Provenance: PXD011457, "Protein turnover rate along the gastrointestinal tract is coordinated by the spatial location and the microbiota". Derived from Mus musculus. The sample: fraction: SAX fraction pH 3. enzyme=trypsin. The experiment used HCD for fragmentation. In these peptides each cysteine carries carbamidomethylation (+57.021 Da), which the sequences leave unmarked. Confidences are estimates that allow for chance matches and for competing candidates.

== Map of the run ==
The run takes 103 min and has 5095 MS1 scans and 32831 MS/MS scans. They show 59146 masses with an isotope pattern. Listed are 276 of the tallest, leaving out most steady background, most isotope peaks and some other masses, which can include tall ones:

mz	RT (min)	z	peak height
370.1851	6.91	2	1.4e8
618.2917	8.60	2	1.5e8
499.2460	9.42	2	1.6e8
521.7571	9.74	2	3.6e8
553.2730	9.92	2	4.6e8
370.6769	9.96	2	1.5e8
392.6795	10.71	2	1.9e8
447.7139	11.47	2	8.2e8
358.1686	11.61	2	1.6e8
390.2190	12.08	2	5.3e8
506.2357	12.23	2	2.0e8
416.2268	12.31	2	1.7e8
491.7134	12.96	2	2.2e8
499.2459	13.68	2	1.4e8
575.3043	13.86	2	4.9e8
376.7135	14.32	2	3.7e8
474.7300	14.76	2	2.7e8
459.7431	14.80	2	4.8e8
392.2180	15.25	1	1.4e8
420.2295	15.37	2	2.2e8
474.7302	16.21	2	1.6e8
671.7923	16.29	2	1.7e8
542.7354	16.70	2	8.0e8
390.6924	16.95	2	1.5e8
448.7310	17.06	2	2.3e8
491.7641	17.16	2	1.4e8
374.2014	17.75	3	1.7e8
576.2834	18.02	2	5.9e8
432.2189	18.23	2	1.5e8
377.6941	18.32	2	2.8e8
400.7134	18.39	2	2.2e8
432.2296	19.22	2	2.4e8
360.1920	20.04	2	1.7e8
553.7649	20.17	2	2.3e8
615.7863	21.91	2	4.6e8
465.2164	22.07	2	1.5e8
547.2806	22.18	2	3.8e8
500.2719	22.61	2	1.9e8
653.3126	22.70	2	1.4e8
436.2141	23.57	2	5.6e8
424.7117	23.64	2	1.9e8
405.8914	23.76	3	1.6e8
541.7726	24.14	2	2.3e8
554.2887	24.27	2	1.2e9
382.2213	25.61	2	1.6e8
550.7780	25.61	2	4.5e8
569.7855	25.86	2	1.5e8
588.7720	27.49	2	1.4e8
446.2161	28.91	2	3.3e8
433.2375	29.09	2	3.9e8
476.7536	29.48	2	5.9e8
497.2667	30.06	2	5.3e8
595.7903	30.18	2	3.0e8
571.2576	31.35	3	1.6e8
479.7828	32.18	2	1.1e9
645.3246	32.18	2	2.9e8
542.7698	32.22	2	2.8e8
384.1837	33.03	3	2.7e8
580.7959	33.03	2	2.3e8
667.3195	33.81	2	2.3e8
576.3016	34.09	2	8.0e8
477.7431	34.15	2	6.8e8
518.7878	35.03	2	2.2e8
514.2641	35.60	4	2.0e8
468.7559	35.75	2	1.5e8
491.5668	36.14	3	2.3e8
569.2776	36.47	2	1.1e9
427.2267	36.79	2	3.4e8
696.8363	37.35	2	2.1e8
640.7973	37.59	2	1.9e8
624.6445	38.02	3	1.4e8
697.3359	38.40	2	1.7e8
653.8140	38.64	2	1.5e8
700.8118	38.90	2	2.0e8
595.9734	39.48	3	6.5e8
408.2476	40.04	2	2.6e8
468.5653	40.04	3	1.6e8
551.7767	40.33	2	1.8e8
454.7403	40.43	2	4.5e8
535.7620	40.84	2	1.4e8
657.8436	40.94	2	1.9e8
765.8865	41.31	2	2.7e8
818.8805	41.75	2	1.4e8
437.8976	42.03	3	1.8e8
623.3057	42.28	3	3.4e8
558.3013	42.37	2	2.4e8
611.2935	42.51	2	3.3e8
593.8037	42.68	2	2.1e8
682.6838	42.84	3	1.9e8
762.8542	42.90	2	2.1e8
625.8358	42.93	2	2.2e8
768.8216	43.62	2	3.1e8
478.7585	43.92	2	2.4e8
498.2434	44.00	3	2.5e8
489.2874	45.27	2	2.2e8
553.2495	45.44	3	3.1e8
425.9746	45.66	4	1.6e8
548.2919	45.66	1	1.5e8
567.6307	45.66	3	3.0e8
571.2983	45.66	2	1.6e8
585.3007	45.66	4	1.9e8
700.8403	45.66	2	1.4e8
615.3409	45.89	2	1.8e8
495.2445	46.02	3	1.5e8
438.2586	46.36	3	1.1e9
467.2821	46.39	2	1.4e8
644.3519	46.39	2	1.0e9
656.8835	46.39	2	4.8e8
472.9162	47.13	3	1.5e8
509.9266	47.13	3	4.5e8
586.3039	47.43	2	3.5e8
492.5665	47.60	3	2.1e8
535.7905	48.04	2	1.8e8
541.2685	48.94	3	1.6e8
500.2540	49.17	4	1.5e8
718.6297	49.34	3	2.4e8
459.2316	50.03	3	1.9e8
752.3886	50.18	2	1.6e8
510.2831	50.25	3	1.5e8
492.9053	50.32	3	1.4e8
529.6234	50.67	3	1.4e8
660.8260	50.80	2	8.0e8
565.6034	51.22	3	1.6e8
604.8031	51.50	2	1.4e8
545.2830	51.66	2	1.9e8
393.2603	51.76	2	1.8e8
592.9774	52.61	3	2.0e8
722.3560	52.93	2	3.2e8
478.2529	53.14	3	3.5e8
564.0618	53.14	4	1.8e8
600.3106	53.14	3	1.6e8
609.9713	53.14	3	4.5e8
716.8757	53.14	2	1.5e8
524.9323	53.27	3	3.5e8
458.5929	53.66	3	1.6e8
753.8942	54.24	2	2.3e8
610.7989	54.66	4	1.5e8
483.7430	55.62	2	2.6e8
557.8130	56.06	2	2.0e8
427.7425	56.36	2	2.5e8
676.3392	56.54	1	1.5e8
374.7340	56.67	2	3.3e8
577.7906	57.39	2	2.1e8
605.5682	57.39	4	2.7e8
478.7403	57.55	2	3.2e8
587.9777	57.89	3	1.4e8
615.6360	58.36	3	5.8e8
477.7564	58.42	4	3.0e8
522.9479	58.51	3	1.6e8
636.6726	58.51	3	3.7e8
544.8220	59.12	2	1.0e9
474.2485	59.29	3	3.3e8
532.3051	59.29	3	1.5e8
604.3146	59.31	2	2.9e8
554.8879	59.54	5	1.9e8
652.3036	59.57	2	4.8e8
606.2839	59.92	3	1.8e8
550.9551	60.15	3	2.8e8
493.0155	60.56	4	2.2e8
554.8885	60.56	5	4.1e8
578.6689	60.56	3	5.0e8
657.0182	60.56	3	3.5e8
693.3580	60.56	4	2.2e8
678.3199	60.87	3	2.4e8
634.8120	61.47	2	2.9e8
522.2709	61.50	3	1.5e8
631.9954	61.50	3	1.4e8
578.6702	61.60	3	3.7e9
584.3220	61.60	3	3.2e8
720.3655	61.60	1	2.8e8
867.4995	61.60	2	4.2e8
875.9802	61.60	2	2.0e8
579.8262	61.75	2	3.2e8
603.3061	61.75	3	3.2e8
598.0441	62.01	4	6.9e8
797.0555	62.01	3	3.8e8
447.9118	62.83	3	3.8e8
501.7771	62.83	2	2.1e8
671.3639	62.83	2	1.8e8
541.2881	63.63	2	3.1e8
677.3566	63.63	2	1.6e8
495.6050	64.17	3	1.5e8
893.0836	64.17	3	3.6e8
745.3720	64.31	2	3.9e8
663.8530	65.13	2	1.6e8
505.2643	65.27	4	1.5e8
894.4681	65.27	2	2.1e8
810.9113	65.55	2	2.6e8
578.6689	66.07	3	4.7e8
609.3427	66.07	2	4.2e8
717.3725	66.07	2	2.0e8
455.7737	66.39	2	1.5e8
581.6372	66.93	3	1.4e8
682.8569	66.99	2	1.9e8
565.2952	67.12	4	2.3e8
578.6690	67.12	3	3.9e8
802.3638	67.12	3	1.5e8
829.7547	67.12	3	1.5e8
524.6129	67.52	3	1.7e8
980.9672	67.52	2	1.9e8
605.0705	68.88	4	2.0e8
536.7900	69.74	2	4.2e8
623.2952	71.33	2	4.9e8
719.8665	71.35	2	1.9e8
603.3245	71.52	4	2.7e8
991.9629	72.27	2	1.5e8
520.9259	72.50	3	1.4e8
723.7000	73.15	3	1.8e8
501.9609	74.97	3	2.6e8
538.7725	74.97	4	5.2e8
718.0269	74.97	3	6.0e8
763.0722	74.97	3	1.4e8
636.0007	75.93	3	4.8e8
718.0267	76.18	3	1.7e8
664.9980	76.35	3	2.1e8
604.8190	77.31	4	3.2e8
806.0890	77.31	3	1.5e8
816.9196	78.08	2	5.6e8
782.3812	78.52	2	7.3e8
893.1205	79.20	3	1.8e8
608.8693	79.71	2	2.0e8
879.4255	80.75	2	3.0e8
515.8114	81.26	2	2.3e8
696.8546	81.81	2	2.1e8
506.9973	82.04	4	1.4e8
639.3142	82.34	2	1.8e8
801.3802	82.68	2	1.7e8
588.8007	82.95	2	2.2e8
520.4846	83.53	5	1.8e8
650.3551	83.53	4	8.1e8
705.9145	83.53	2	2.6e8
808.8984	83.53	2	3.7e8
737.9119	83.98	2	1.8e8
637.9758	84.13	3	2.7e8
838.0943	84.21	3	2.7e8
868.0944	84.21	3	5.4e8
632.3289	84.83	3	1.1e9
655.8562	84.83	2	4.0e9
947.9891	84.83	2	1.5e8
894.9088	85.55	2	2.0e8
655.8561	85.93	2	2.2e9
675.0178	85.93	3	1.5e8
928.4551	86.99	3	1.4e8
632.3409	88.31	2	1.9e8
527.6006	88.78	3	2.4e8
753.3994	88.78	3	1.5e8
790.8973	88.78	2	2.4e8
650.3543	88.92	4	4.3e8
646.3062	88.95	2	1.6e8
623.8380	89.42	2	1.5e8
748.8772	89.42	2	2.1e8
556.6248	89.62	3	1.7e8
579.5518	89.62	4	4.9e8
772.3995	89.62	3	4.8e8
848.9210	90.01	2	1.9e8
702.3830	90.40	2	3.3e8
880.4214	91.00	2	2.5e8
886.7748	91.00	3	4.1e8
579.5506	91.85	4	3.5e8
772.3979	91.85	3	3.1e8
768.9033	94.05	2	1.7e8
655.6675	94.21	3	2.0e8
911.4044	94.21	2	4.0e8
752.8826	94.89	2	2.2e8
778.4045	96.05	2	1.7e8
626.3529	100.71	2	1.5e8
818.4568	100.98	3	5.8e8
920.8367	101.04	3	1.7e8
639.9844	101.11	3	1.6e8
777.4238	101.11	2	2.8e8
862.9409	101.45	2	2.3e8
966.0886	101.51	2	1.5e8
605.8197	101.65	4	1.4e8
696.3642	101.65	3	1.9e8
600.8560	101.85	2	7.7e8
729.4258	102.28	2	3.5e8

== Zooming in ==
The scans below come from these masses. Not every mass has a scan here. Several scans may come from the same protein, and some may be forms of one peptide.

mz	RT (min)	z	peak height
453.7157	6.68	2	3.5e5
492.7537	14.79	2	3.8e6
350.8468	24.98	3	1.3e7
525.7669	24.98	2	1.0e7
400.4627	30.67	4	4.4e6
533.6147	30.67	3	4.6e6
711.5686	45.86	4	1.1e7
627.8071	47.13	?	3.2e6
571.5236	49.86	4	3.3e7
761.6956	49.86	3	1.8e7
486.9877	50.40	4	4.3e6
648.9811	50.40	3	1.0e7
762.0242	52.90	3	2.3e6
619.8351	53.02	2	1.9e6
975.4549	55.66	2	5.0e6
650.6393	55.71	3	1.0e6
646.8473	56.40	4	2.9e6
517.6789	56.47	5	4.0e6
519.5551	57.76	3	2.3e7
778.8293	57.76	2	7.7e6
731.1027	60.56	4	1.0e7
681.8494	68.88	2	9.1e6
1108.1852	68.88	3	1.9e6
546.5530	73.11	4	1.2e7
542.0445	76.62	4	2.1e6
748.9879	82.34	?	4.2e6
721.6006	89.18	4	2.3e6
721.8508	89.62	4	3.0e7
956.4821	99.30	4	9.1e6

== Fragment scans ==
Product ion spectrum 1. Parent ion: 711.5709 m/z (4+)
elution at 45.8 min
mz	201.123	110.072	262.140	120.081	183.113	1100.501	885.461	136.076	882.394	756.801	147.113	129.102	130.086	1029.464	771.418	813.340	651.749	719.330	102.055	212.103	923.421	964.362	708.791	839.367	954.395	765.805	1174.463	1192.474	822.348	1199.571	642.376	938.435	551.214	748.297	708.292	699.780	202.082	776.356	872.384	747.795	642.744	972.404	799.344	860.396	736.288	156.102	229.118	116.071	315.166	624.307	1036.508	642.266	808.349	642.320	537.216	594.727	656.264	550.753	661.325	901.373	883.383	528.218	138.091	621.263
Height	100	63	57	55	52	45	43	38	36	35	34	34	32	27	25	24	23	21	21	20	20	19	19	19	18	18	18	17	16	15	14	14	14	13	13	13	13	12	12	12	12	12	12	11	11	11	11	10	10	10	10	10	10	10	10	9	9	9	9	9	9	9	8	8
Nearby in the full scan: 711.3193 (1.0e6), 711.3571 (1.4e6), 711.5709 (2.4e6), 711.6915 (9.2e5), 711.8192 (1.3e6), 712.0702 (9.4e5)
Putative peptide: EVSCLRDCGDHSNLVAFYGREDDK isolated at M+1
How sure: 99%
From: 2-5A-dependent ribonuclease (Rnasel, Q05921)
Identified fragments: a2 201.12 | imm(H) 110.07 | y2 262.14 | imm(F) 120.08 | y9 1100.50 | imm(Y) 136.08 | y7 882.39 | b13-H2O 2+ 756.80 | y1 147.11 | y1-H2O 129.10 | y1-NH3 130.09 | y8 1029.46 | b14-H2O 2+ 813.34 | y6 719.33 | a1 102.06 | b12 2+ 708.79 | b13 2+ 765.81 | b10-H2O 1174.46 | b10 1192.47 | b14 2+ 822.35 | y10 1199.57 | b12-H2O 2+ 699.78 | int SN 202.08 | b7 860.40 | b2 229.12 | int SNL 315.17 | b11-H2O 2+ 656.26 | y9 2+ 550.75

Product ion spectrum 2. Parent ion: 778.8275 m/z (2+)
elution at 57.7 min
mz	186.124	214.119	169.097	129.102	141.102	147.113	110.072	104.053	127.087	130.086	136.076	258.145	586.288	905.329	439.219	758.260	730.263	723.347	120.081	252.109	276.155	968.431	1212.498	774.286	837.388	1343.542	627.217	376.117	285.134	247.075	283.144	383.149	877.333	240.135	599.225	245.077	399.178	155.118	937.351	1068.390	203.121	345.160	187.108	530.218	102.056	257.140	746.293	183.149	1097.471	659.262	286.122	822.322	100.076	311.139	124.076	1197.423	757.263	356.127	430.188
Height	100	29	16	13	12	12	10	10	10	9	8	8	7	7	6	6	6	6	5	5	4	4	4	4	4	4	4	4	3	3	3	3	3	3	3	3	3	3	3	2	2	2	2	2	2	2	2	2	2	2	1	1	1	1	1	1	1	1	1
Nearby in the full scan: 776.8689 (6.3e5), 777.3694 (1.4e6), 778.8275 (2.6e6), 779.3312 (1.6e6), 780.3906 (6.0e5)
Putative peptide: NVMDEMNHFYEK
How sure: 99%
From: 2-5A-dependent ribonuclease (Rnasel, Q05921)
Identified fragments: a2 186.12 | b2 214.12 | y1-H2O 129.10 | y1 147.11 | imm(H) 110.07 | imm(M) 104.05 | y1-NH3 130.09 | imm(Y) 136.08 | y2-H2O 258.15 | y4 586.29 | y3 439.22 | y5 723.35 | imm(F) 120.08 | int NH 252.11 | y2 276.16 | y7 968.43 | y9 1212.50 | y6 837.39 | y10 1343.54 | int MDE 376.12 | int HF 285.13 | int MD 247.08 | int FY-CO 283.14 | int MNH 383.15 | int DE 245.08 | int NHF 399.18 | b3 345.16 | int MNHF 530.22 | imm(E) 102.06 | int HF-CO 257.14 | y8 1097.47 | int FY 311.14

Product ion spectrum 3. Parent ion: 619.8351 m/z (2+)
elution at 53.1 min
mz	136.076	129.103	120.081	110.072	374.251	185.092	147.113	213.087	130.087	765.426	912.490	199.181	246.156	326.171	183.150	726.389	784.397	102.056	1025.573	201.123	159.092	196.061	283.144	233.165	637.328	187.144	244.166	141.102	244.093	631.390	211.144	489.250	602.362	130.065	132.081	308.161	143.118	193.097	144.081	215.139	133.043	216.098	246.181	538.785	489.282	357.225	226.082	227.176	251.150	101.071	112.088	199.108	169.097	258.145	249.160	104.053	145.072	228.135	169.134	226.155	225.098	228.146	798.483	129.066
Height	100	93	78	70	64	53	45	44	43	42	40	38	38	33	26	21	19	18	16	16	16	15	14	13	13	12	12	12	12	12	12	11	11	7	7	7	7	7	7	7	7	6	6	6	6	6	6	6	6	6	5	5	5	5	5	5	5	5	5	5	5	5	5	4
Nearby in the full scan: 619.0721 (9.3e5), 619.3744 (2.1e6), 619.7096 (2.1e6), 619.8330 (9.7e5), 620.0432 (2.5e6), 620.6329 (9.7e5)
Putative peptide: DPLFYLDARK isolated at M+1
How sure: 99%
From: Long-chain fatty acid transport protein 4 (Slc27a4, Q91VE0)
Identified fragments: imm(Y) 136.08 | y1-H2O 129.10 | imm(F) 120.08 | y3 374.25 | a2 185.09 | y1 147.11 | b2 213.09 | y1-NH3 130.09 | y6 765.43 | y7 912.49 | b3 326.17 | int PL-CO 183.15 | y8 1025.57 | int PL 211.14 | y5 602.36 | b3-H2O 308.16 | y4 489.28 | y3-NH3 357.23 | imm(R-NH3) 112.09 | int AR 228.15

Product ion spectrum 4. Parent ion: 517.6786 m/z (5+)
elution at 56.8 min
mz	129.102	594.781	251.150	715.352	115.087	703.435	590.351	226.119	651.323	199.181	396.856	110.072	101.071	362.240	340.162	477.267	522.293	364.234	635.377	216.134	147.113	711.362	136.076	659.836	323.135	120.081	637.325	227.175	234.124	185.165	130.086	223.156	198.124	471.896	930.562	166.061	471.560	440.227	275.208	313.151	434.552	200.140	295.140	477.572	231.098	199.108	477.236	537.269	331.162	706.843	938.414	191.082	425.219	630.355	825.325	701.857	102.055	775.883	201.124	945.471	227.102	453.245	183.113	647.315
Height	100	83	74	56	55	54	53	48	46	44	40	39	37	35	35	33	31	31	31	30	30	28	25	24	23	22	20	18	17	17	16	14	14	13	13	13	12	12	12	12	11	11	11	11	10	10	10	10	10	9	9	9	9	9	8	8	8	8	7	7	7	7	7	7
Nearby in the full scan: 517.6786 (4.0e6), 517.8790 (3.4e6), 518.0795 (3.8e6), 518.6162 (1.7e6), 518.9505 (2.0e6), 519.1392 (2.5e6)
Putative peptide: LHLHGYSHQDLQPQNILIDSKK
How sure: 99%
From: 2-5A-dependent ribonuclease (Rnasel, Q05921)
Identified fragments: y1-H2O 129.10 | b10 2+ 594.78 | b2 251.15 | b12 2+ 715.35 | y6 703.44 | y5 590.35 | int QP 226.12 | b11 2+ 651.32 | int IL-CO 199.18 | b10 3+ 396.86 | imm(H) 110.07 | imm(Q) 101.07 | y3 362.24 | int PQN 340.16 | y4 477.27 | b3 364.23 | int SK 216.13 | y1 147.11 | imm(Y) 136.08 | int IL 227.18 | y1-NH3 130.09 | a2 223.16 | int QP-CO 198.12 | y8 930.56 | y2 275.21 | int DSK-H2O 313.15 | b11 3+ 434.55 | b12 3+ isotope 477.57 | b12 3+ 477.24 | b9 2+ 537.27 | int DSK 331.16 | b12-NH3 2+ 706.84 | b8 945.47 | int PQNI 453.25

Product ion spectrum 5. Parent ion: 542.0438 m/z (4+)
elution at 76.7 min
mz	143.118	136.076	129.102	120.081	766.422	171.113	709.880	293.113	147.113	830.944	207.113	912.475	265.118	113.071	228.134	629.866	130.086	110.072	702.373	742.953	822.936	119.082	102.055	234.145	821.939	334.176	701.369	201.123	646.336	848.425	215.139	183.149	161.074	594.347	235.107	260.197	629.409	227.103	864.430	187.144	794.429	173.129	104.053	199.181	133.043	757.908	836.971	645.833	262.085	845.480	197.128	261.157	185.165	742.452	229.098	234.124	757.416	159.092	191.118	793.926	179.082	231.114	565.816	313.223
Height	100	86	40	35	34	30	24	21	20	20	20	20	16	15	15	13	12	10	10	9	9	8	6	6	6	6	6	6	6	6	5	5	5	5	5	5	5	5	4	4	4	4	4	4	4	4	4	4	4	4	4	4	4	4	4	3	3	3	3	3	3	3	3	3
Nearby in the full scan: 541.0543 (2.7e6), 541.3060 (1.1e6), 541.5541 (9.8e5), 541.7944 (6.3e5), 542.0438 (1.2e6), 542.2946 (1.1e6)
Putative peptide: AVGLYELCASRVSEVLRNK isolated at M+1
How sure: 99%
From: Ectonucleoside triphosphate diphosphohydrolase 6 (Entpd6, Q3U0P5)
Identified fragments: a2 143.12 | imm(Y) 136.08 | y1-H2O 129.10 | y13 2+ 766.42 | b2 171.11 | y12 2+ 709.88 | int YE 293.11 | y1 147.11 | y14 2+ 830.94 | y15 2+ 912.48 | int YE-CO 265.12 | b3 228.13 | y11 2+ 629.87 | y1-NH3 130.09 | imm(E) 102.06 | y14-H2O 2+ 821.94 | int GLY 334.18 | y12-NH3 2+ 701.37 | y10 2+ 594.35 | y5 629.41 | imm(C(cam)) 133.04 | y13-NH3 2+ 757.91 | y7 845.48 | y2 261.16 | y13-H2O 2+ 757.42

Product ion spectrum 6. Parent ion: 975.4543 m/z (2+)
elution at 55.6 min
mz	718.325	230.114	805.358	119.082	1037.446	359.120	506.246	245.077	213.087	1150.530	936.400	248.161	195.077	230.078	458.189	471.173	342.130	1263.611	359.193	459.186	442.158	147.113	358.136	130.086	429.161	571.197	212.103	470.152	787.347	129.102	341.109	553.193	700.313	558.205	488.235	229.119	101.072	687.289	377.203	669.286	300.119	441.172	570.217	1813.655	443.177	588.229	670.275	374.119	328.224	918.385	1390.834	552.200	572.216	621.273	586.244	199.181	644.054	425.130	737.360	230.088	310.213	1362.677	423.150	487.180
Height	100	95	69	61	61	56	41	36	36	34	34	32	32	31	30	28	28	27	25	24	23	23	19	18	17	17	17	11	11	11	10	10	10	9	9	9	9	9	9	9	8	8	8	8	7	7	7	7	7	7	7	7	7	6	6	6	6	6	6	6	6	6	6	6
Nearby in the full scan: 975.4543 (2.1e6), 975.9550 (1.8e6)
Putative peptide: TQNDEVLLTMSPDEETK
How sure: 99%
From: 2-5A-dependent ribonuclease (Rnasel, Q05921)
Identified fragments: y6 718.33 | b2 230.11 | y7 805.36 | y9 1037.45 | int NDE 359.12 | y4 506.25 | int DE 245.08 | b2-NH3 213.09 | y10 1150.53 | y8 936.40 | y2 248.16 | int ND 230.08 | int NDEV 458.19 | int PDEE 471.17 | int PDE 342.13 | y11 1263.61 | y3-H2O 359.19 | b4 459.19 | b4-NH3 442.16 | y1 147.11 | int QND 358.14 | y1-NH3 130.09 | int SPDE 429.16 | b5-NH3 571.20 | b2-H2O 212.10 | y7-H2O 787.35 | y1-H2O 129.10 | int NDE-H2O 341.11 | y6-H2O 700.31 | y4-H2O 488.24 | int EV 229.12 | imm(Q) 101.07 | b6 687.29 | y3 377.20 | b6-H2O 669.29 | int SPD 300.12 | b4-H2O 441.17 | b5-H2O 570.22 | b5 588.23 | b6-NH3 670.28 | int DEE 374.12 | int LLT 328.22 | y8-H2O 918.39 | int PDEET 572.22 | y5 621.27 | y13-H2O 2+ 737.36 | int LLT-H2O 310.21 | y12 1362.68 | int QNDE 487.18

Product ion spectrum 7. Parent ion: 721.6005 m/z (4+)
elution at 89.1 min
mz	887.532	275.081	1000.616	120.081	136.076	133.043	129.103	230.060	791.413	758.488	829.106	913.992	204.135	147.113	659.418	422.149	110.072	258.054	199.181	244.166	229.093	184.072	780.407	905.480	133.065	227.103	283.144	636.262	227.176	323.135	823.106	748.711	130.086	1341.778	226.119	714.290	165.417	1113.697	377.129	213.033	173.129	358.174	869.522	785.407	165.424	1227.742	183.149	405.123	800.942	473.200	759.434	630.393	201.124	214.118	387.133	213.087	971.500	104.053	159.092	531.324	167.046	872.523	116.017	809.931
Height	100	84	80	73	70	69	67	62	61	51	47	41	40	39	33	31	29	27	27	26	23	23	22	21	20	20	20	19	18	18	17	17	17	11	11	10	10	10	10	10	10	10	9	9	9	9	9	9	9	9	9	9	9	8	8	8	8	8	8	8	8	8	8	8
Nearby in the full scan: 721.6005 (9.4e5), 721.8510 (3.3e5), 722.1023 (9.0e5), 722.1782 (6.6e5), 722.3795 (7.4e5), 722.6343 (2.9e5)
Putative peptide: CNFYDNKDPECVNNLLEVSRIVGK
How sure: 99%
From: Lysosomal protective protein (Ctsa, P16675)
Identified fragments: y8 887.53 | b2 275.08 | y9 1000.62 | imm(F) 120.08 | imm(Y) 136.08 | a1 133.04 | y1-H2O 129.10 | y7 758.49 | y16 2+ 913.99 | y2 204.14 | y1 147.11 | y6 659.42 | b3 422.15 | b2-NH3 258.05 | int LL-CO 199.18 | int NN 229.09 | y16-NH3 2+ 905.48 | int PE 227.10 | int LL 227.18 | y1-NH3 130.09 | y12 1341.78 | int PECVNN 714.29 | y10 1113.70 | int DNK 358.17 | y8-H2O 869.52 | y11 1227.74 | b3-NH3 405.12 | y14 2+ 800.94 | int DNKD 473.20 | int VN 214.12 | int PEC 387.13 | int DP 213.09 | y17 2+ 971.50

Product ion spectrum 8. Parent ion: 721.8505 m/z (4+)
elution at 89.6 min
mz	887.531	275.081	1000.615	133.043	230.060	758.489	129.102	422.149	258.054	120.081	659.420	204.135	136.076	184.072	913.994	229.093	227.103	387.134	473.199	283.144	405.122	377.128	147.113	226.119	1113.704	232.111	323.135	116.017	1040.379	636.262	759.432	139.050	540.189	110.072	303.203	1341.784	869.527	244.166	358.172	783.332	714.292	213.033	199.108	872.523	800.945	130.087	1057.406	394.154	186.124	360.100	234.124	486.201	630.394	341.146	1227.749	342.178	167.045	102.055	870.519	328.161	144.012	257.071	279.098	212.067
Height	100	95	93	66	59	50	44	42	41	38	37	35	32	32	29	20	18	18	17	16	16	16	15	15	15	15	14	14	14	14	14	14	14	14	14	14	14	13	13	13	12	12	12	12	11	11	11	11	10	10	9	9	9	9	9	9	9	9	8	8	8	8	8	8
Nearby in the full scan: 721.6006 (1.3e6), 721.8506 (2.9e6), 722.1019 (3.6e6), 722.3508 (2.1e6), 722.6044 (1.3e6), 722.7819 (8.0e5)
Putative peptide: CNFYDNKDPECVNNLLEVSRIVGK isolated at M+1
How sure: 99%
From: Lysosomal protective protein (Ctsa, P16675)
Identified fragments: y8 887.53 | b2 275.08 | y9 1000.62 | a1 133.04 | y7 758.49 | y1-H2O 129.10 | b3 422.15 | b2-NH3 258.05 | imm(F) 120.08 | y6 659.42 | y2 204.14 | imm(Y) 136.08 | y16 2+ 913.99 | int NN 229.09 | int PE 227.10 | int PEC 387.13 | int DNKD 473.20 | b3-NH3 405.12 | y1 147.11 | y10 1113.70 | b8-NH3 1040.38 | y3 303.20 | y12 1341.78 | y8-H2O 869.53 | int DNK 358.17 | int PECVNN 714.29 | int PE-CO 199.11 | y14 2+ 800.95 | y1-NH3 130.09 | b8 1057.41 | a3 394.15 | y2-H2O 186.12 | int PECV 486.20 | y11 1227.75 | int NNL 342.18 | imm(E) 102.06 | int VNN 328.16 | b2-H2O 257.07 | int YD 279.10

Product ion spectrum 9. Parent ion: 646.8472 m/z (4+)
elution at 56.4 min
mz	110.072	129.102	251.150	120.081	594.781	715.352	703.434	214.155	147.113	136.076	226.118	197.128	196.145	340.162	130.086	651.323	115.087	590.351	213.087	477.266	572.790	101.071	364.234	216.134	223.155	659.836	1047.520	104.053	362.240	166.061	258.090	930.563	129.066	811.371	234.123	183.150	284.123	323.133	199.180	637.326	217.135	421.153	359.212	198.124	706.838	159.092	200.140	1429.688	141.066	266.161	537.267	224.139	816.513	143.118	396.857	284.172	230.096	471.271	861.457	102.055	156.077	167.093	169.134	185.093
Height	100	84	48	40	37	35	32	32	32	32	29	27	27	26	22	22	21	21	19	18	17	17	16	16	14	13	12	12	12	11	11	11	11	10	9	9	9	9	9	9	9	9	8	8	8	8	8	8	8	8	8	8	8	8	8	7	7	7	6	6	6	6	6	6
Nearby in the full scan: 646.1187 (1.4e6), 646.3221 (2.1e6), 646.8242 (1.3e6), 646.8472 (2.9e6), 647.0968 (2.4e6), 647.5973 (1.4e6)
Same neutral mass as scan 4, in a different charge state and at about the same time. Shared peaks include scan 4's b11 2+, b12 2+, y1, y3, y4, y5, y6 and y8.
Putative peptide: LHLHGYSHQDLQPQNILIDSKK
How sure: 99%
From: 2-5A-dependent ribonuclease (Rnasel, Q05921)
Identified fragments: imm(H) 110.07 | y1-H2O 129.10 | b2 251.15 | b10 2+ 594.78 | b12 2+ 715.35 | y6 703.43 | y1 147.11 | imm(Y) 136.08 | int QP 226.12 | int PQN 340.16 | y1-NH3 130.09 | b11 2+ 651.32 | y5 590.35 | y4 477.27 | imm(Q) 101.07 | b3 364.23 | int SK 216.13 | a2 223.16 | y3 362.24 | y8 930.56 | int QP-CO 198.12 | b12-NH3 2+ 706.84 | b12 1429.69 | b9 2+ 537.27 | y7 816.51 | b10 3+ 396.86

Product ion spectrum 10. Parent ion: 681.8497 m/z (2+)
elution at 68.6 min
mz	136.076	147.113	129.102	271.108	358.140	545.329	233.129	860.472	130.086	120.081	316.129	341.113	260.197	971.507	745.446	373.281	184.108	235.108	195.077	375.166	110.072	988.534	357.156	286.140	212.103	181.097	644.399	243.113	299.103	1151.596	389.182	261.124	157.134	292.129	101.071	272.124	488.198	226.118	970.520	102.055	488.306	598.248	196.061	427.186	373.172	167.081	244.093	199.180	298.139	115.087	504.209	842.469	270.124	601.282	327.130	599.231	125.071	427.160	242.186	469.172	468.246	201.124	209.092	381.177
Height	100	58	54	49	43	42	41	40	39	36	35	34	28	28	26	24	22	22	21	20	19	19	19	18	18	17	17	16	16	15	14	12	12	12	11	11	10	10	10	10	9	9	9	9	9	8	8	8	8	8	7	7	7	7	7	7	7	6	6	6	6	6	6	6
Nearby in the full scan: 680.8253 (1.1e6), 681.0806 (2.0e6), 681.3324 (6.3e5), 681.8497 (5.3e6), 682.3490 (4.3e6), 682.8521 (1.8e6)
Putative peptide: NPYQDTVGDLLK
How sure: 99%
From: 2-5A-dependent ribonuclease (Rnasel, Q05921)
Identified fragments: imm(Y) 136.08 | y1 147.11 | y1-H2O 129.10 | b3-NH3 358.14 | y5 545.33 | int PY-CO 233.13 | y8 860.47 | y1-NH3 130.09 | y2 260.20 | y9-NH3 971.51 | y7 745.45 | y3 373.28 | a2 184.11 | b2-NH3 195.08 | b3 375.17 | y9 988.53 | b3-H2O 357.16 | int GDL 286.14 | b2 212.10 | y6 644.40 | y10 1151.60 | int PYQ 389.18 | int PY 261.12 | int YQ 292.13 | imm(Q) 101.07 | int VGD 272.12 | y9-H2O 970.52 | y4 488.31 | int DTVG 373.17 | int QD 244.09 | int PYQD 504.21 | y8-H2O 842.47 | y2-H2O 242.19 | int TV 201.12

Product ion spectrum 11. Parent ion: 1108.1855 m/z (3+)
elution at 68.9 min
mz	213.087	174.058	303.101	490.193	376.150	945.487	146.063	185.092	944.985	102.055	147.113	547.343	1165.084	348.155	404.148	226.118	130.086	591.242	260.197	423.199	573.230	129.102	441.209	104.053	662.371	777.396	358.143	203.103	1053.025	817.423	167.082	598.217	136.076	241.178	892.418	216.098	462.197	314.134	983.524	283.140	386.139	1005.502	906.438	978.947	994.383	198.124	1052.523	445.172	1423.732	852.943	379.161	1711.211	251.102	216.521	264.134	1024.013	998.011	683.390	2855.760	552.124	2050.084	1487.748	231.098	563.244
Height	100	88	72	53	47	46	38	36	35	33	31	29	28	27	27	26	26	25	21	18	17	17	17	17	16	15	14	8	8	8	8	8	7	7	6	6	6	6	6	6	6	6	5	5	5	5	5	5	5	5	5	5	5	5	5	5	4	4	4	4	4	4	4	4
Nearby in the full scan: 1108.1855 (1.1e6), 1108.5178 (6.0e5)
Putative peptide: (+42.01)-METPDYNTPQGGTPSAGSQRTVVEDDSSLIK
How sure: 99%
From: 2-5A-dependent ribonuclease (Rnasel, Q05921)
Identified fragments: int PD 213.09 | b1 174.06 | b2 303.10 | int PDYN 490.19 | a3 376.15 | y18 2+ isotope 945.49 | a1 146.06 | int PS 185.09 | y18 2+ 944.99 | imm(E) 102.06 | y1 147.11 | y5 547.34 | y23 2+ 1165.08 | b3 404.15 | int PQ 226.12 | y1-NH3 130.09 | int PDYNT 591.24 | y2 260.20 | y1-H2O 129.10 | int NTPQ 441.21 | imm(M) 104.05 | y6 662.37 | y7 777.40 | int ET-CO 203.10 | y21 2+ isotope 1053.03 | y15 2+ 817.42 | int PS-H2O 167.08 | b5-H2O 598.22 | imm(Y) 136.08 | int NT 216.10 | int TPD 314.13 | int PQG 283.14 | b3-H2O 386.14 | y9 1005.50 | y8 906.44 | b8 994.38 | int PQ-CO 198.12 | y21 2+ 1052.52 | y16 2+ 852.94 | int YNT 379.16 | y20 2+ 1024.01 | int ET 231.10

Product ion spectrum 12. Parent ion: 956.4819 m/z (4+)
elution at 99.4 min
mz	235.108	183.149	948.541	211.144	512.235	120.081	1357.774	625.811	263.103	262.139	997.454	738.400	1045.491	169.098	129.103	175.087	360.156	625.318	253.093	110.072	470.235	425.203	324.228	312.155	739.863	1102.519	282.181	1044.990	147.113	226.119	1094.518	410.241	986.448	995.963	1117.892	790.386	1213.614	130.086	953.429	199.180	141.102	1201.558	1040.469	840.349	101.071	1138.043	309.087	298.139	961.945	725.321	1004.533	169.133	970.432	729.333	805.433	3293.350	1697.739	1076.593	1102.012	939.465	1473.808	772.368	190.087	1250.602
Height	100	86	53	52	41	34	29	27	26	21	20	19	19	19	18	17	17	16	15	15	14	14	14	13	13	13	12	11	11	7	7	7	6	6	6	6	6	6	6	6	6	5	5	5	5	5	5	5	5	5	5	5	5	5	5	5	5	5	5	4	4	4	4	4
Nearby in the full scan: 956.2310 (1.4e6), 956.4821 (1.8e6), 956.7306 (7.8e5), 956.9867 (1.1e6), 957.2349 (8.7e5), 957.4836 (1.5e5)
Putative peptide: unidentified
Several fragments fit a peptide of similar m/z: DFPIANGDRQSPVDIDTATAQHDPALQPLLISYDK, 4+, precursor 956.23. Ions: y1 147.11 | y2 262.14 | b2 263.10 | b3 360.16 | y3 425.20 | y4 512.24 | y5 625.32 | y6 738.40 | y8 948.54 | y9 1076.59 | b11 1201.56 | y12 1357.77

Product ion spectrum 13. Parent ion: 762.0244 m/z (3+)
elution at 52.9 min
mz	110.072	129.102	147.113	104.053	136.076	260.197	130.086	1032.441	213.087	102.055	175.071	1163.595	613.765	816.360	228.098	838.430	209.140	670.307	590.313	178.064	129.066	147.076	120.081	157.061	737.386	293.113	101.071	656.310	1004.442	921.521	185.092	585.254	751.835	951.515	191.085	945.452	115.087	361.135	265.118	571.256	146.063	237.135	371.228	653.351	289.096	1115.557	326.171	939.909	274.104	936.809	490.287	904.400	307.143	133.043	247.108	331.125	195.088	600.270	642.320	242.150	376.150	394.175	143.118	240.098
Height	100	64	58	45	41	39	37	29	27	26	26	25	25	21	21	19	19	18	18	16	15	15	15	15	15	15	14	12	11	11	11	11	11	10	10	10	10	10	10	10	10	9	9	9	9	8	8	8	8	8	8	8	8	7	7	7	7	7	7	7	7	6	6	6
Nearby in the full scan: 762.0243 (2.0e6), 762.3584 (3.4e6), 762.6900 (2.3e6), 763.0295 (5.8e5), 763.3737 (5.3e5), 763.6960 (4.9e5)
Putative peptide: MSGN(+0.98)GRELGEHGLYEYTELK
How sure: 40%
From: Aldehyde dehydrogenase 1A1 (Aldh1a1, P24549) (or a close relative), if the peptide is right
Identified fragments: imm(H) 110.07 | y1-H2O 129.10 | y1 147.11 | imm(M) 104.05 | imm(Y) 136.08 | y2 260.20 | y1-NH3 130.09 | b10 1032.44 | imm(E) 102.06 | b12 2+ 613.77 | b15 2+ 816.36 | b13 2+ 670.31 | int YE 293.11 | a10 1004.44 | b11 2+ 585.25 | b14 2+ 751.84 | a2 191.09 | y7 945.45 | int YT 265.12 | y4-NH3 2+ 237.14 | y3-H2O 371.23 | y5 653.35 | y9 1115.56 | b17-NH3 2+ 939.91 | y4 490.29 | int YT-H2O 247.11 | int HG 195.09

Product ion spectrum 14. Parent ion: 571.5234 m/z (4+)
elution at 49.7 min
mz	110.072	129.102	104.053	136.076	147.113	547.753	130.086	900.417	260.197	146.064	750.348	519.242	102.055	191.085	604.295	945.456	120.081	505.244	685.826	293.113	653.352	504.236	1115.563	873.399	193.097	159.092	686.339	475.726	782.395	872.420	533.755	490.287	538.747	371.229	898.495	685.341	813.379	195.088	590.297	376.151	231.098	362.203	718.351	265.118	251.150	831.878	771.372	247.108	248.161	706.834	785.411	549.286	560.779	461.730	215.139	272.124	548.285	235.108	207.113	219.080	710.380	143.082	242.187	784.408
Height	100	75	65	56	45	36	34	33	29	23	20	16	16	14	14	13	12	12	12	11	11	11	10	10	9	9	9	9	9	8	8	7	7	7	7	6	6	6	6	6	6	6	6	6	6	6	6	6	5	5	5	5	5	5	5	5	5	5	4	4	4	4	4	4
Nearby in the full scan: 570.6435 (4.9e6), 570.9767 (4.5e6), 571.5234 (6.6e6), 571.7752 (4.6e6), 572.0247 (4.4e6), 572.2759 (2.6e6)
Putative peptide: MSGNGRELGEHGLYEYTELK
How sure: 90%
From: Aldehyde dehydrogenase 1A1 (Aldh1a1, P24549) (or a close relative)
Identified fragments: imm(H) 110.07 | y1-H2O 129.10 | imm(M) 104.05 | imm(Y) 136.08 | y1 147.11 | y1-NH3 130.09 | y2 260.20 | imm(E) 102.06 | a2 191.09 | y7 945.46 | int YE 293.11 | y5 653.35 | y9 1115.56 | y6 782.40 | y4 490.29 | y3-H2O 371.23 | int HG 195.09 | int TE 231.10 | int YT 265.12 | int YT-H2O 247.11 | b2 219.08 | y2-H2O 242.19
Looks chimeric with: KYAAELHLVHWNTK, 3+, precursor 570.64. Ions: y2 248.16 | y3 362.20 | y4 548.29 | y5 685.34 | y6 784.41

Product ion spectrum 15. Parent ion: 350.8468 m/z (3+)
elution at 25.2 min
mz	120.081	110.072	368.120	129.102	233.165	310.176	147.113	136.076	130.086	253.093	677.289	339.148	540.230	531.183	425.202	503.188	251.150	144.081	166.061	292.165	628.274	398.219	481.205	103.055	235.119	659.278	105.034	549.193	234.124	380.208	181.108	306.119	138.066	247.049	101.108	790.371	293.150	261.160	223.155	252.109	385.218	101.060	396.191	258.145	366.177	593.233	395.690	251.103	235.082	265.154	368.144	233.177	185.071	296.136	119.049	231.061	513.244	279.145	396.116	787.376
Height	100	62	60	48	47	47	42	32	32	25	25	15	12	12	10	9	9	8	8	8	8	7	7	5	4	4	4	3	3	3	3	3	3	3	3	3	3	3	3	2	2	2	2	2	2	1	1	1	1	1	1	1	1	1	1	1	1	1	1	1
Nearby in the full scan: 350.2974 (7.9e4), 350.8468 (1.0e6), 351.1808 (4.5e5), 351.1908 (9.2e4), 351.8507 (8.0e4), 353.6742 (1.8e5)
Putative peptide: IFIHDDYK
How sure: 99%
From: 2-5A-dependent ribonuclease (Rnasel, Q05921)
Identified fragments: imm(F) 120.08 | imm(H) 110.07 | int HDD 368.12 | y1-H2O 129.10 | a2 233.17 | y2 310.18 | y1 147.11 | imm(Y) 136.08 | y1-NH3 130.09 | int HD 253.09 | y5 677.29 | y5 2+ 339.15 | y4 540.23 | int HDDY 531.18 | y3 425.20 | int IH 251.15 | y2-H2O 292.17 | int FIH 398.22 | int IHDD 481.21 | y5-H2O 659.28 | imm(K) 101.11 | y6 790.37 | y2-NH3 293.15 | b2 261.16 | int IH-CO 223.16 | int IHD 366.18 | y6 2+ 395.69 | int DD 231.06 | int FIHD 513.24

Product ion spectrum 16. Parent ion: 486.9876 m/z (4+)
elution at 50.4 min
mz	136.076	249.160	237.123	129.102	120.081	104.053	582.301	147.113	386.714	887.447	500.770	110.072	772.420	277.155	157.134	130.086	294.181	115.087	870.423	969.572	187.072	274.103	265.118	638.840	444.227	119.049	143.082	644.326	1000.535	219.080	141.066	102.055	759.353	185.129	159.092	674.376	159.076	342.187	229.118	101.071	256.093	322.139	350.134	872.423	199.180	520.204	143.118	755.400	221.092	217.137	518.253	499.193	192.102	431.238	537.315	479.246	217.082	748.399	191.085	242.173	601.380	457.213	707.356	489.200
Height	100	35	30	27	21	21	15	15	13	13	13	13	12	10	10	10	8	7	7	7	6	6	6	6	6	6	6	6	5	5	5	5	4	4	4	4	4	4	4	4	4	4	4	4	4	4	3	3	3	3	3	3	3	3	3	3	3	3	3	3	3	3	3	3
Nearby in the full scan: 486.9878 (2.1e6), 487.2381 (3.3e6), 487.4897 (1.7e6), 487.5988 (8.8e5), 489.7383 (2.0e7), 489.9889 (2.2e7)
Putative peptide: TYGESMLYLDGQRHFK
How sure: 99%
From: Acyl-coenzyme A thioesterase 9, mitochondrial (Acot9, Q9R0X4) (or a close relative)
Identified fragments: imm(Y) 136.08 | a2 237.12 | y1-H2O 129.10 | imm(F) 120.08 | imm(M) 104.05 | y9 2+ 582.30 | y1 147.11 | y6 2+ 386.71 | y7 887.45 | y8 2+ 500.77 | imm(H) 110.07 | y6 772.42 | y2-NH3 277.16 | y1-NH3 130.09 | y2 294.18 | y7-NH3 870.42 | int GE 187.07 | int GES 274.10 | b2 265.12 | y10 2+ 638.84 | y7 2+ 444.23 | y8 1000.54 | int SM 219.08 | imm(E) 102.06 | int GE-CO 159.08 | int GQR 342.19 | int LD 229.12 | imm(Q) 101.07 | int GES-H2O 256.09 | b3 322.14 | int YGE 350.13 | b5-H2O 520.20 | y6-NH3 755.40 | int YG 221.09 | y3 431.24 | int GQRH 479.25 | int ES 217.08 | int SM-CO 191.09 | int DGQR 457.21

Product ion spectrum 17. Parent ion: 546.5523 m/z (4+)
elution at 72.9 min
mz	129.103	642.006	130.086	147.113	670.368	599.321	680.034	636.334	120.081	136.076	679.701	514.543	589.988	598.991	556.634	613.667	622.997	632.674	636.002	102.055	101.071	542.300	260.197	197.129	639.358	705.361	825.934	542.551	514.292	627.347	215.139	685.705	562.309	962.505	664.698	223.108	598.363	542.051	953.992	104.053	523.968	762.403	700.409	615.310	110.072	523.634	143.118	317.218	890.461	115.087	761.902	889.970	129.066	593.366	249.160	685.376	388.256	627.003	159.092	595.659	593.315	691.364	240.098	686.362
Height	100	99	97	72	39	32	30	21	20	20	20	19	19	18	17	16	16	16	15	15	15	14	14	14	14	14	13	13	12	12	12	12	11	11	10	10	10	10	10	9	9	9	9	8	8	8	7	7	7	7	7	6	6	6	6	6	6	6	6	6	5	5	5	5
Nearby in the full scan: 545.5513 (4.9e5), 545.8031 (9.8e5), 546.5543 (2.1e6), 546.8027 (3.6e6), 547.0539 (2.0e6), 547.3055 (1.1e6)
Putative peptide: unidentified

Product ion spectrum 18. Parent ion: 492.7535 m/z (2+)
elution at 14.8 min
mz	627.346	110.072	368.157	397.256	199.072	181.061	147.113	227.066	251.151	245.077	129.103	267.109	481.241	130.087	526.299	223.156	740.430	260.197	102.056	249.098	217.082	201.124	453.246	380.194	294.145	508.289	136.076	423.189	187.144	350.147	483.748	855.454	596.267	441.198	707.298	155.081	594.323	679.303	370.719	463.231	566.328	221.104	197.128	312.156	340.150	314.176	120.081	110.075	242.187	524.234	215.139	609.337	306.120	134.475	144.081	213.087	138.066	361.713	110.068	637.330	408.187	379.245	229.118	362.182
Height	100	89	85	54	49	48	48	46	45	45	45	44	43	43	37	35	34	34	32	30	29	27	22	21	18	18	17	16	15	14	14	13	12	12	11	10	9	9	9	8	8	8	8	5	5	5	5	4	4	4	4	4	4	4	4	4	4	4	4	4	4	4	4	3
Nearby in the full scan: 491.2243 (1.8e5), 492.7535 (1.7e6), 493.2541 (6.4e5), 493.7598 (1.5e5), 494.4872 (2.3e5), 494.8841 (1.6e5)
Putative peptide: EDLTEHIK
How sure: 99%
From: Melanoma inhibitory activity protein 2 (Mia2, Q91ZV0)
Identified fragments: y5 627.35 | imm(H) 110.07 | int TEH 368.16 | y3 397.26 | y1 147.11 | b2-H2O 227.07 | int HI 251.15 | b2 245.08 | y1-H2O 129.10 | int EH 267.11 | int LTEH 481.24 | y1-NH3 130.09 | y4 526.30 | int HI-CO 223.16 | y6 740.43 | y2 260.20 | a1 102.06 | int EH-H2O 249.10 | a2 217.08 | int DL-CO 201.12 | int EHI 380.19 | y4-H2O 508.29 | int LT-CO 187.14 | int TEH-H2O 350.15 | p-H2O 2+ 483.75 | y7 855.45 | b4-H2O 441.20 | b6-H2O 707.30 | y6 2+ 370.72 | int LT-H2O 197.13 | b3-H2O 340.15 | y5 2+ 314.18 | y2-H2O 242.19 | int LT 215.14 | y5-H2O 609.34 | y6-H2O 2+ 361.71 | y3-H2O 379.25 | int DL 229.12 | int EHI-H2O 362.18

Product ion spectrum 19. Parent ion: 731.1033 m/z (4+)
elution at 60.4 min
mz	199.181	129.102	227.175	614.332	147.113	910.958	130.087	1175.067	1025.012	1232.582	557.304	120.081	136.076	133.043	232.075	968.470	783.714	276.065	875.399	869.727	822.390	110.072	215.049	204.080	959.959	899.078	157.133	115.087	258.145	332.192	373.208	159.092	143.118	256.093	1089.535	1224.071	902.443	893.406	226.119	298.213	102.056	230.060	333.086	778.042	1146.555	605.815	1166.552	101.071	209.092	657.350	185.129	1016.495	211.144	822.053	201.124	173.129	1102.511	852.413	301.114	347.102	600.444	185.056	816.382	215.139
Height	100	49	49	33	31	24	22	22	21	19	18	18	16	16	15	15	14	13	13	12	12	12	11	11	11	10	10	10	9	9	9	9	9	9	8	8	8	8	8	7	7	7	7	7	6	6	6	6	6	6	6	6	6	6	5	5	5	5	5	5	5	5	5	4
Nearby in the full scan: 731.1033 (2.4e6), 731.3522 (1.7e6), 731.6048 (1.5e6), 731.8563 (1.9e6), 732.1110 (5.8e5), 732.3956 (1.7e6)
Putative peptide: LLACDGNEIDTMFVDRRGTAEPQGQK
How sure: 99%
From: Phosphatidylserine lipase ABHD16A (Abhd16a, Q9Z1Q2)
Identified fragments: a2 199.18 | y1-H2O 129.10 | b2 227.18 | y11 2+ 614.33 | y1 147.11 | y16 2+ 910.96 | y1-NH3 130.09 | y21 2+ 1175.07 | y18 2+ 1025.01 | y22 2+ 1232.58 | y5 557.30 | imm(F) 120.08 | imm(C(cam)) 133.04 | int AC 232.08 | y17 2+ 968.47 | y21 3+ 783.71 | int CD 276.07 | y23 3+ 875.40 | y22 3+ isotope 822.39 | int AC-CO 204.08 | y17-NH3 2+ 959.96 | y24 3+ 899.08 | int LA-CO 157.13 | y2-NH3 258.15 | y3 332.19 | y19 2+ 1089.54 | y22-NH3 2+ 1224.07 | y16-NH3 2+ 902.44 | int PQ 226.12 | b3 298.21 | imm(E) 102.06 | int CDG 333.09 | y20 2+ 1146.56 | y11-NH3 2+ 605.82 | y21-NH3 2+ 1166.55 | imm(Q) 101.07 | int LA 185.13 | y18-NH3 2+ 1016.50 | y22 3+ 822.05 | int GNE 301.11 | int ACD 347.10

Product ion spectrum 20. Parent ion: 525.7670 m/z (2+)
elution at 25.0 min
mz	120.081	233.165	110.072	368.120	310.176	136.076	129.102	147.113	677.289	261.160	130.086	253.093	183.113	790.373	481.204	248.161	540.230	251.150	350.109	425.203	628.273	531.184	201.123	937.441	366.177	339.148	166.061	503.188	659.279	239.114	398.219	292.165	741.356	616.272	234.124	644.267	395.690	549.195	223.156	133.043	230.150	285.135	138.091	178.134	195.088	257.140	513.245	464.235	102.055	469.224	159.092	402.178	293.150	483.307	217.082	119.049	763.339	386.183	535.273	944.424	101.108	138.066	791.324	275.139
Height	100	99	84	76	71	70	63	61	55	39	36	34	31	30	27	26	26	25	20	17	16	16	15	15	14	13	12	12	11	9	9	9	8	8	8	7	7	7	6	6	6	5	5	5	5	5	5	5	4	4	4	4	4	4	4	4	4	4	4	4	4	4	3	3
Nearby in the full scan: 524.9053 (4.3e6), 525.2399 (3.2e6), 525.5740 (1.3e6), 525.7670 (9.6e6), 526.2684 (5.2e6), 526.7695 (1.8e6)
The same neutral mass as scan 15, in a different charge state and at about the same time. Shared peaks include that scan's y1, y2, y3, y4, y5, y5 2+, y6 and y6 2+.
Putative peptide: IFIHDDYK
How sure: 99%
From: 2-5A-dependent ribonuclease (Rnasel, Q05921)
Identified fragments: imm(F) 120.08 | a2 233.17 | imm(H) 110.07 | int HDD 368.12 | y2 310.18 | imm(Y) 136.08 | y1-H2O 129.10 | y1 147.11 | y5 677.29 | b2 261.16 | y1-NH3 130.09 | int HD 253.09 | y6 790.37 | int IHDD 481.20 | y4 540.23 | int IH 251.15 | y3 425.20 | int HDDY 531.18 | y7 937.44 | int IHD 366.18 | y5 2+ 339.15 | y5-H2O 659.28 | int FIH 398.22 | y2-H2O 292.17 | b6 741.36 | y6 2+ 395.69 | int IH-CO 223.16 | int FIHD 513.25 | y7 2+ 469.22 | y2-NH3 293.15 | imm(K) 101.11

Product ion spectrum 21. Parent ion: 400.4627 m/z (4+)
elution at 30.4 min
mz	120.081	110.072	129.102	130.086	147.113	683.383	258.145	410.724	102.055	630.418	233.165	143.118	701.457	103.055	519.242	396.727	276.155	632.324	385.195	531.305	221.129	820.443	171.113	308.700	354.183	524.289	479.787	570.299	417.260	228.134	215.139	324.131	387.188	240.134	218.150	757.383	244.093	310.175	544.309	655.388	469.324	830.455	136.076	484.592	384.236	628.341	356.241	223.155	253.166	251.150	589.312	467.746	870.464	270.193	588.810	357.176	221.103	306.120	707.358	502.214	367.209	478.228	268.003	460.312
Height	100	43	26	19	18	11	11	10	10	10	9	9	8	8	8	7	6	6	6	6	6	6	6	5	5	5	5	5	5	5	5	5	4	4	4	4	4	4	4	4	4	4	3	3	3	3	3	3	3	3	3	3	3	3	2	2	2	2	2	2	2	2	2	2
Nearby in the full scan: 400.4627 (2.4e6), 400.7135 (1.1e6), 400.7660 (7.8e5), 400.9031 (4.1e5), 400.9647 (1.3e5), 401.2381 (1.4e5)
Putative peptide: FIRNIGEHINEEK
How sure: 99%
From: 2-5A-dependent ribonuclease (Rnasel, Q05921)
Identified fragments: imm(F) 120.08 | imm(H) 110.07 | y1-H2O 129.10 | y1-NH3 130.09 | y1 147.11 | y2-H2O 258.15 | imm(E) 102.06 | a2 233.17 | y4 519.24 | y2 276.16 | y5 632.32 | y6 2+ 385.20 | b4 531.31 | b3 417.26 | int GEH 324.13 | y3-H2O 387.19 | int NE 244.09 | b7 830.46 | y12 3+ 484.59 | int IRN 384.24 | int HI-CO 223.16 | int HI 251.15 | b10-NH3 2+ 589.31 | int IR 270.19 | int INE 357.18 | int GEH-H2O 306.12 | y4-NH3 502.21 | y8 2+ 478.23
Looks chimeric with: VAGILTVK, 2+, precursor 400.77. Ions: b2 171.11 | b3 228.13 | y4 460.31 | y6 630.42 | y7 701.46

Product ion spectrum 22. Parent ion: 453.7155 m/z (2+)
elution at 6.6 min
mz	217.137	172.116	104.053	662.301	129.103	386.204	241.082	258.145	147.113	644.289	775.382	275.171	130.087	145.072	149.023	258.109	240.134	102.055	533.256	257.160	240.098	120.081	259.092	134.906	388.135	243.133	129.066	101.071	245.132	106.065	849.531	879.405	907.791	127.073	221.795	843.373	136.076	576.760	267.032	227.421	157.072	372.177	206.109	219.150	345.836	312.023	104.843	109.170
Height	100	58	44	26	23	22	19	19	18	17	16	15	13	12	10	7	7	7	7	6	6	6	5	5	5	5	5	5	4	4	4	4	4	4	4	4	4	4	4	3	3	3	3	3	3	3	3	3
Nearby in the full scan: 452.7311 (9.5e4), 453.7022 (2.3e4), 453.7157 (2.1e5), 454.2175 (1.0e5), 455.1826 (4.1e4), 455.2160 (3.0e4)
Putative peptide: MIEEEQK
How sure: 99%
From: Pericentriolar material 1 protein (Pcm1, Q9R0L6)
Identified fragments: a2 217.14 | imm(M) 104.05 | y5 662.30 | y1-H2O 129.10 | y3-H2O 386.20 | int EE-H2O 241.08 | y2-NH3 258.15 | y1 147.11 | y5-H2O 644.29 | y6 775.38 | y2 275.17 | y1-NH3 130.09 | int EQ 258.11 | imm(E) 102.06 | y4 533.26 | y2-H2O 257.16 | int EQ-H2O 240.10 | int EE 259.09 | int EEE 388.14 | int IE 243.13 | imm(Q) 101.07 | b2 245.13 | int IEE 372.18

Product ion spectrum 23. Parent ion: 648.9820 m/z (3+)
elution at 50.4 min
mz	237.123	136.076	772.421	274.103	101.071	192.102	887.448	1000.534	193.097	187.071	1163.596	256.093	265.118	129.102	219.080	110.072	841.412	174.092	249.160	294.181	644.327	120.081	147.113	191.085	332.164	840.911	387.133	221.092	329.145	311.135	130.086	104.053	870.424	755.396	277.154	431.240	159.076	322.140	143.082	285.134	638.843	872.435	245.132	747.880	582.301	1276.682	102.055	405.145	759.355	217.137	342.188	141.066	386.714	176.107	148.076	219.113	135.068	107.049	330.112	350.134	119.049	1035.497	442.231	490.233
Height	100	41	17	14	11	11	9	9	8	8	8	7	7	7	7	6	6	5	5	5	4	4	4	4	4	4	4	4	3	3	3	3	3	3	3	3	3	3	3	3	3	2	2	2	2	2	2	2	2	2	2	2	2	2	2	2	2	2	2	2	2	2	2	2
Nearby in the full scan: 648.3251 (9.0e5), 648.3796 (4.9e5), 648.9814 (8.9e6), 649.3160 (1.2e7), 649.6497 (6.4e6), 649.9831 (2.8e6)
The same neutral mass as scan 16, in a different charge state and at about the same time. The peaks in common include that scan's y2, y3, y6, y6 2+, y7, y8, y9 2+ and y10 2+.
Putative peptide: TYGESMLYLDGQRHFK
How sure: 99%
From: Acyl-coenzyme A thioesterase 9, mitochondrial (Acot9, Q9R0X4) (or a close relative)
Identified fragments: a2 237.12 | imm(Y) 136.08 | y6 772.42 | int GES 274.10 | imm(Q) 101.07 | y7 887.45 | y8 1000.53 | int YG-CO 193.10 | int GE 187.07 | y9 1163.60 | int GES-H2O 256.09 | b2 265.12 | y1-H2O 129.10 | int SM 219.08 | imm(H) 110.07 | y14 2+ isotope 841.41 | y2 294.18 | imm(F) 120.08 | y1 147.11 | int SM-CO 191.09 | int SML 332.16 | y14 2+ 840.91 | int YG 221.09 | y1-NH3 130.09 | imm(M) 104.05 | y7-NH3 870.42 | y6-NH3 755.40 | y2-NH3 277.15 | y3 431.24 | int GE-CO 159.08 | b3 322.14 | int HF 285.13 | y10 2+ 638.84 | int ML 245.13 | y12 2+ 747.88 | y9 2+ 582.30 | y10 1276.68 | imm(E) 102.06 | int GESM 405.15 | int ML-CO 217.14 | int GQR 342.19 | y6 2+ 386.71 | int YGE 350.13

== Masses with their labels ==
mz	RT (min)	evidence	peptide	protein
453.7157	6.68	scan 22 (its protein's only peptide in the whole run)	MIEEEQK	Pcm1 (rests on one peptide)
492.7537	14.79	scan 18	EDLTEHIK	Mia2
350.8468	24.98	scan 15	IFIHDDYK	Rnasel
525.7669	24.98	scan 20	IFIHDDYK	Rnasel
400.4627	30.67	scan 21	FIRNIGEHINEEK	Rnasel
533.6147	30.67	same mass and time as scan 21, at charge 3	FIRNIGEHINEEK	Rnasel
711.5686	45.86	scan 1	EVSCLRDCGDHSNLVAFYGREDDK isolated at M+1	Rnasel
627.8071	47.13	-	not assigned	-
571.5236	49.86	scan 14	MSGNGRELGEHGLYEYTELK	Aldh1a1 (or a close relative)
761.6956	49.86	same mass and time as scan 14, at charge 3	MSGNGRELGEHGLYEYTELK	Aldh1a1 (or a close relative)
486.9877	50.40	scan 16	TYGESMLYLDGQRHFK	Acot9 (or a close relative)
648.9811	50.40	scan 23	TYGESMLYLDGQRHFK	Acot9 (or a close relative)
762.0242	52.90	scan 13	MSGN(+0.98)GRELGEHGLYEYTELK (only a guess)	Aldh1a1 (or a close relative), if the peptide is right
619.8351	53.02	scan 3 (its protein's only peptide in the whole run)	DPLFYLDARK isolated at M+1	Slc27a4 (rests on one peptide)
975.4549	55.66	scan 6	TQNDEVLLTMSPDEETK	Rnasel
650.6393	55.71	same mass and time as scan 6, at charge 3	TQNDEVLLTMSPDEETK	Rnasel
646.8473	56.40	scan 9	LHLHGYSHQDLQPQNILIDSKK	Rnasel
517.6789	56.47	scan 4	LHLHGYSHQDLQPQNILIDSKK	Rnasel
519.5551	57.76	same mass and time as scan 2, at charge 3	NVMDEMNHFYEK	Rnasel
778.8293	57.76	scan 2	NVMDEMNHFYEK	Rnasel
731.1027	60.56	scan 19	LLACDGNEIDTMFVDRRGTAEPQGQK	Abhd16a
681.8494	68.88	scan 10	NPYQDTVGDLLK	Rnasel
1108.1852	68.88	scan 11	(+42.01)-METPDYNTPQGGTPSAGSQRTVVEDDSSLIK	Rnasel
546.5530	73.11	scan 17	not assigned	-
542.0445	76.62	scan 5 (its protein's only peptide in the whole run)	AVGLYELCASRVSEVLRNK isolated at M+1	Entpd6 (rests on one peptide)
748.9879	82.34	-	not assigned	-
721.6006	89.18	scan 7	CNFYDNKDPECVNNLLEVSRIVGK	Ctsa
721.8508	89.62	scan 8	CNFYDNKDPECVNNLLEVSRIVGK isolated at M+1	Ctsa
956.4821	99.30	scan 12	not assigned	-

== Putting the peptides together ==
- Scans 1, 2, 4, 6, 9, 10, 11, 15, 20 and 21: 8 peptides of 2-5A-dependent ribonuclease (Rnasel, Q05921). These scans cover residues 1-31, 362-369, 403-426, 474-495, 542-558, 637-648 and 652-676 of its 735 residues.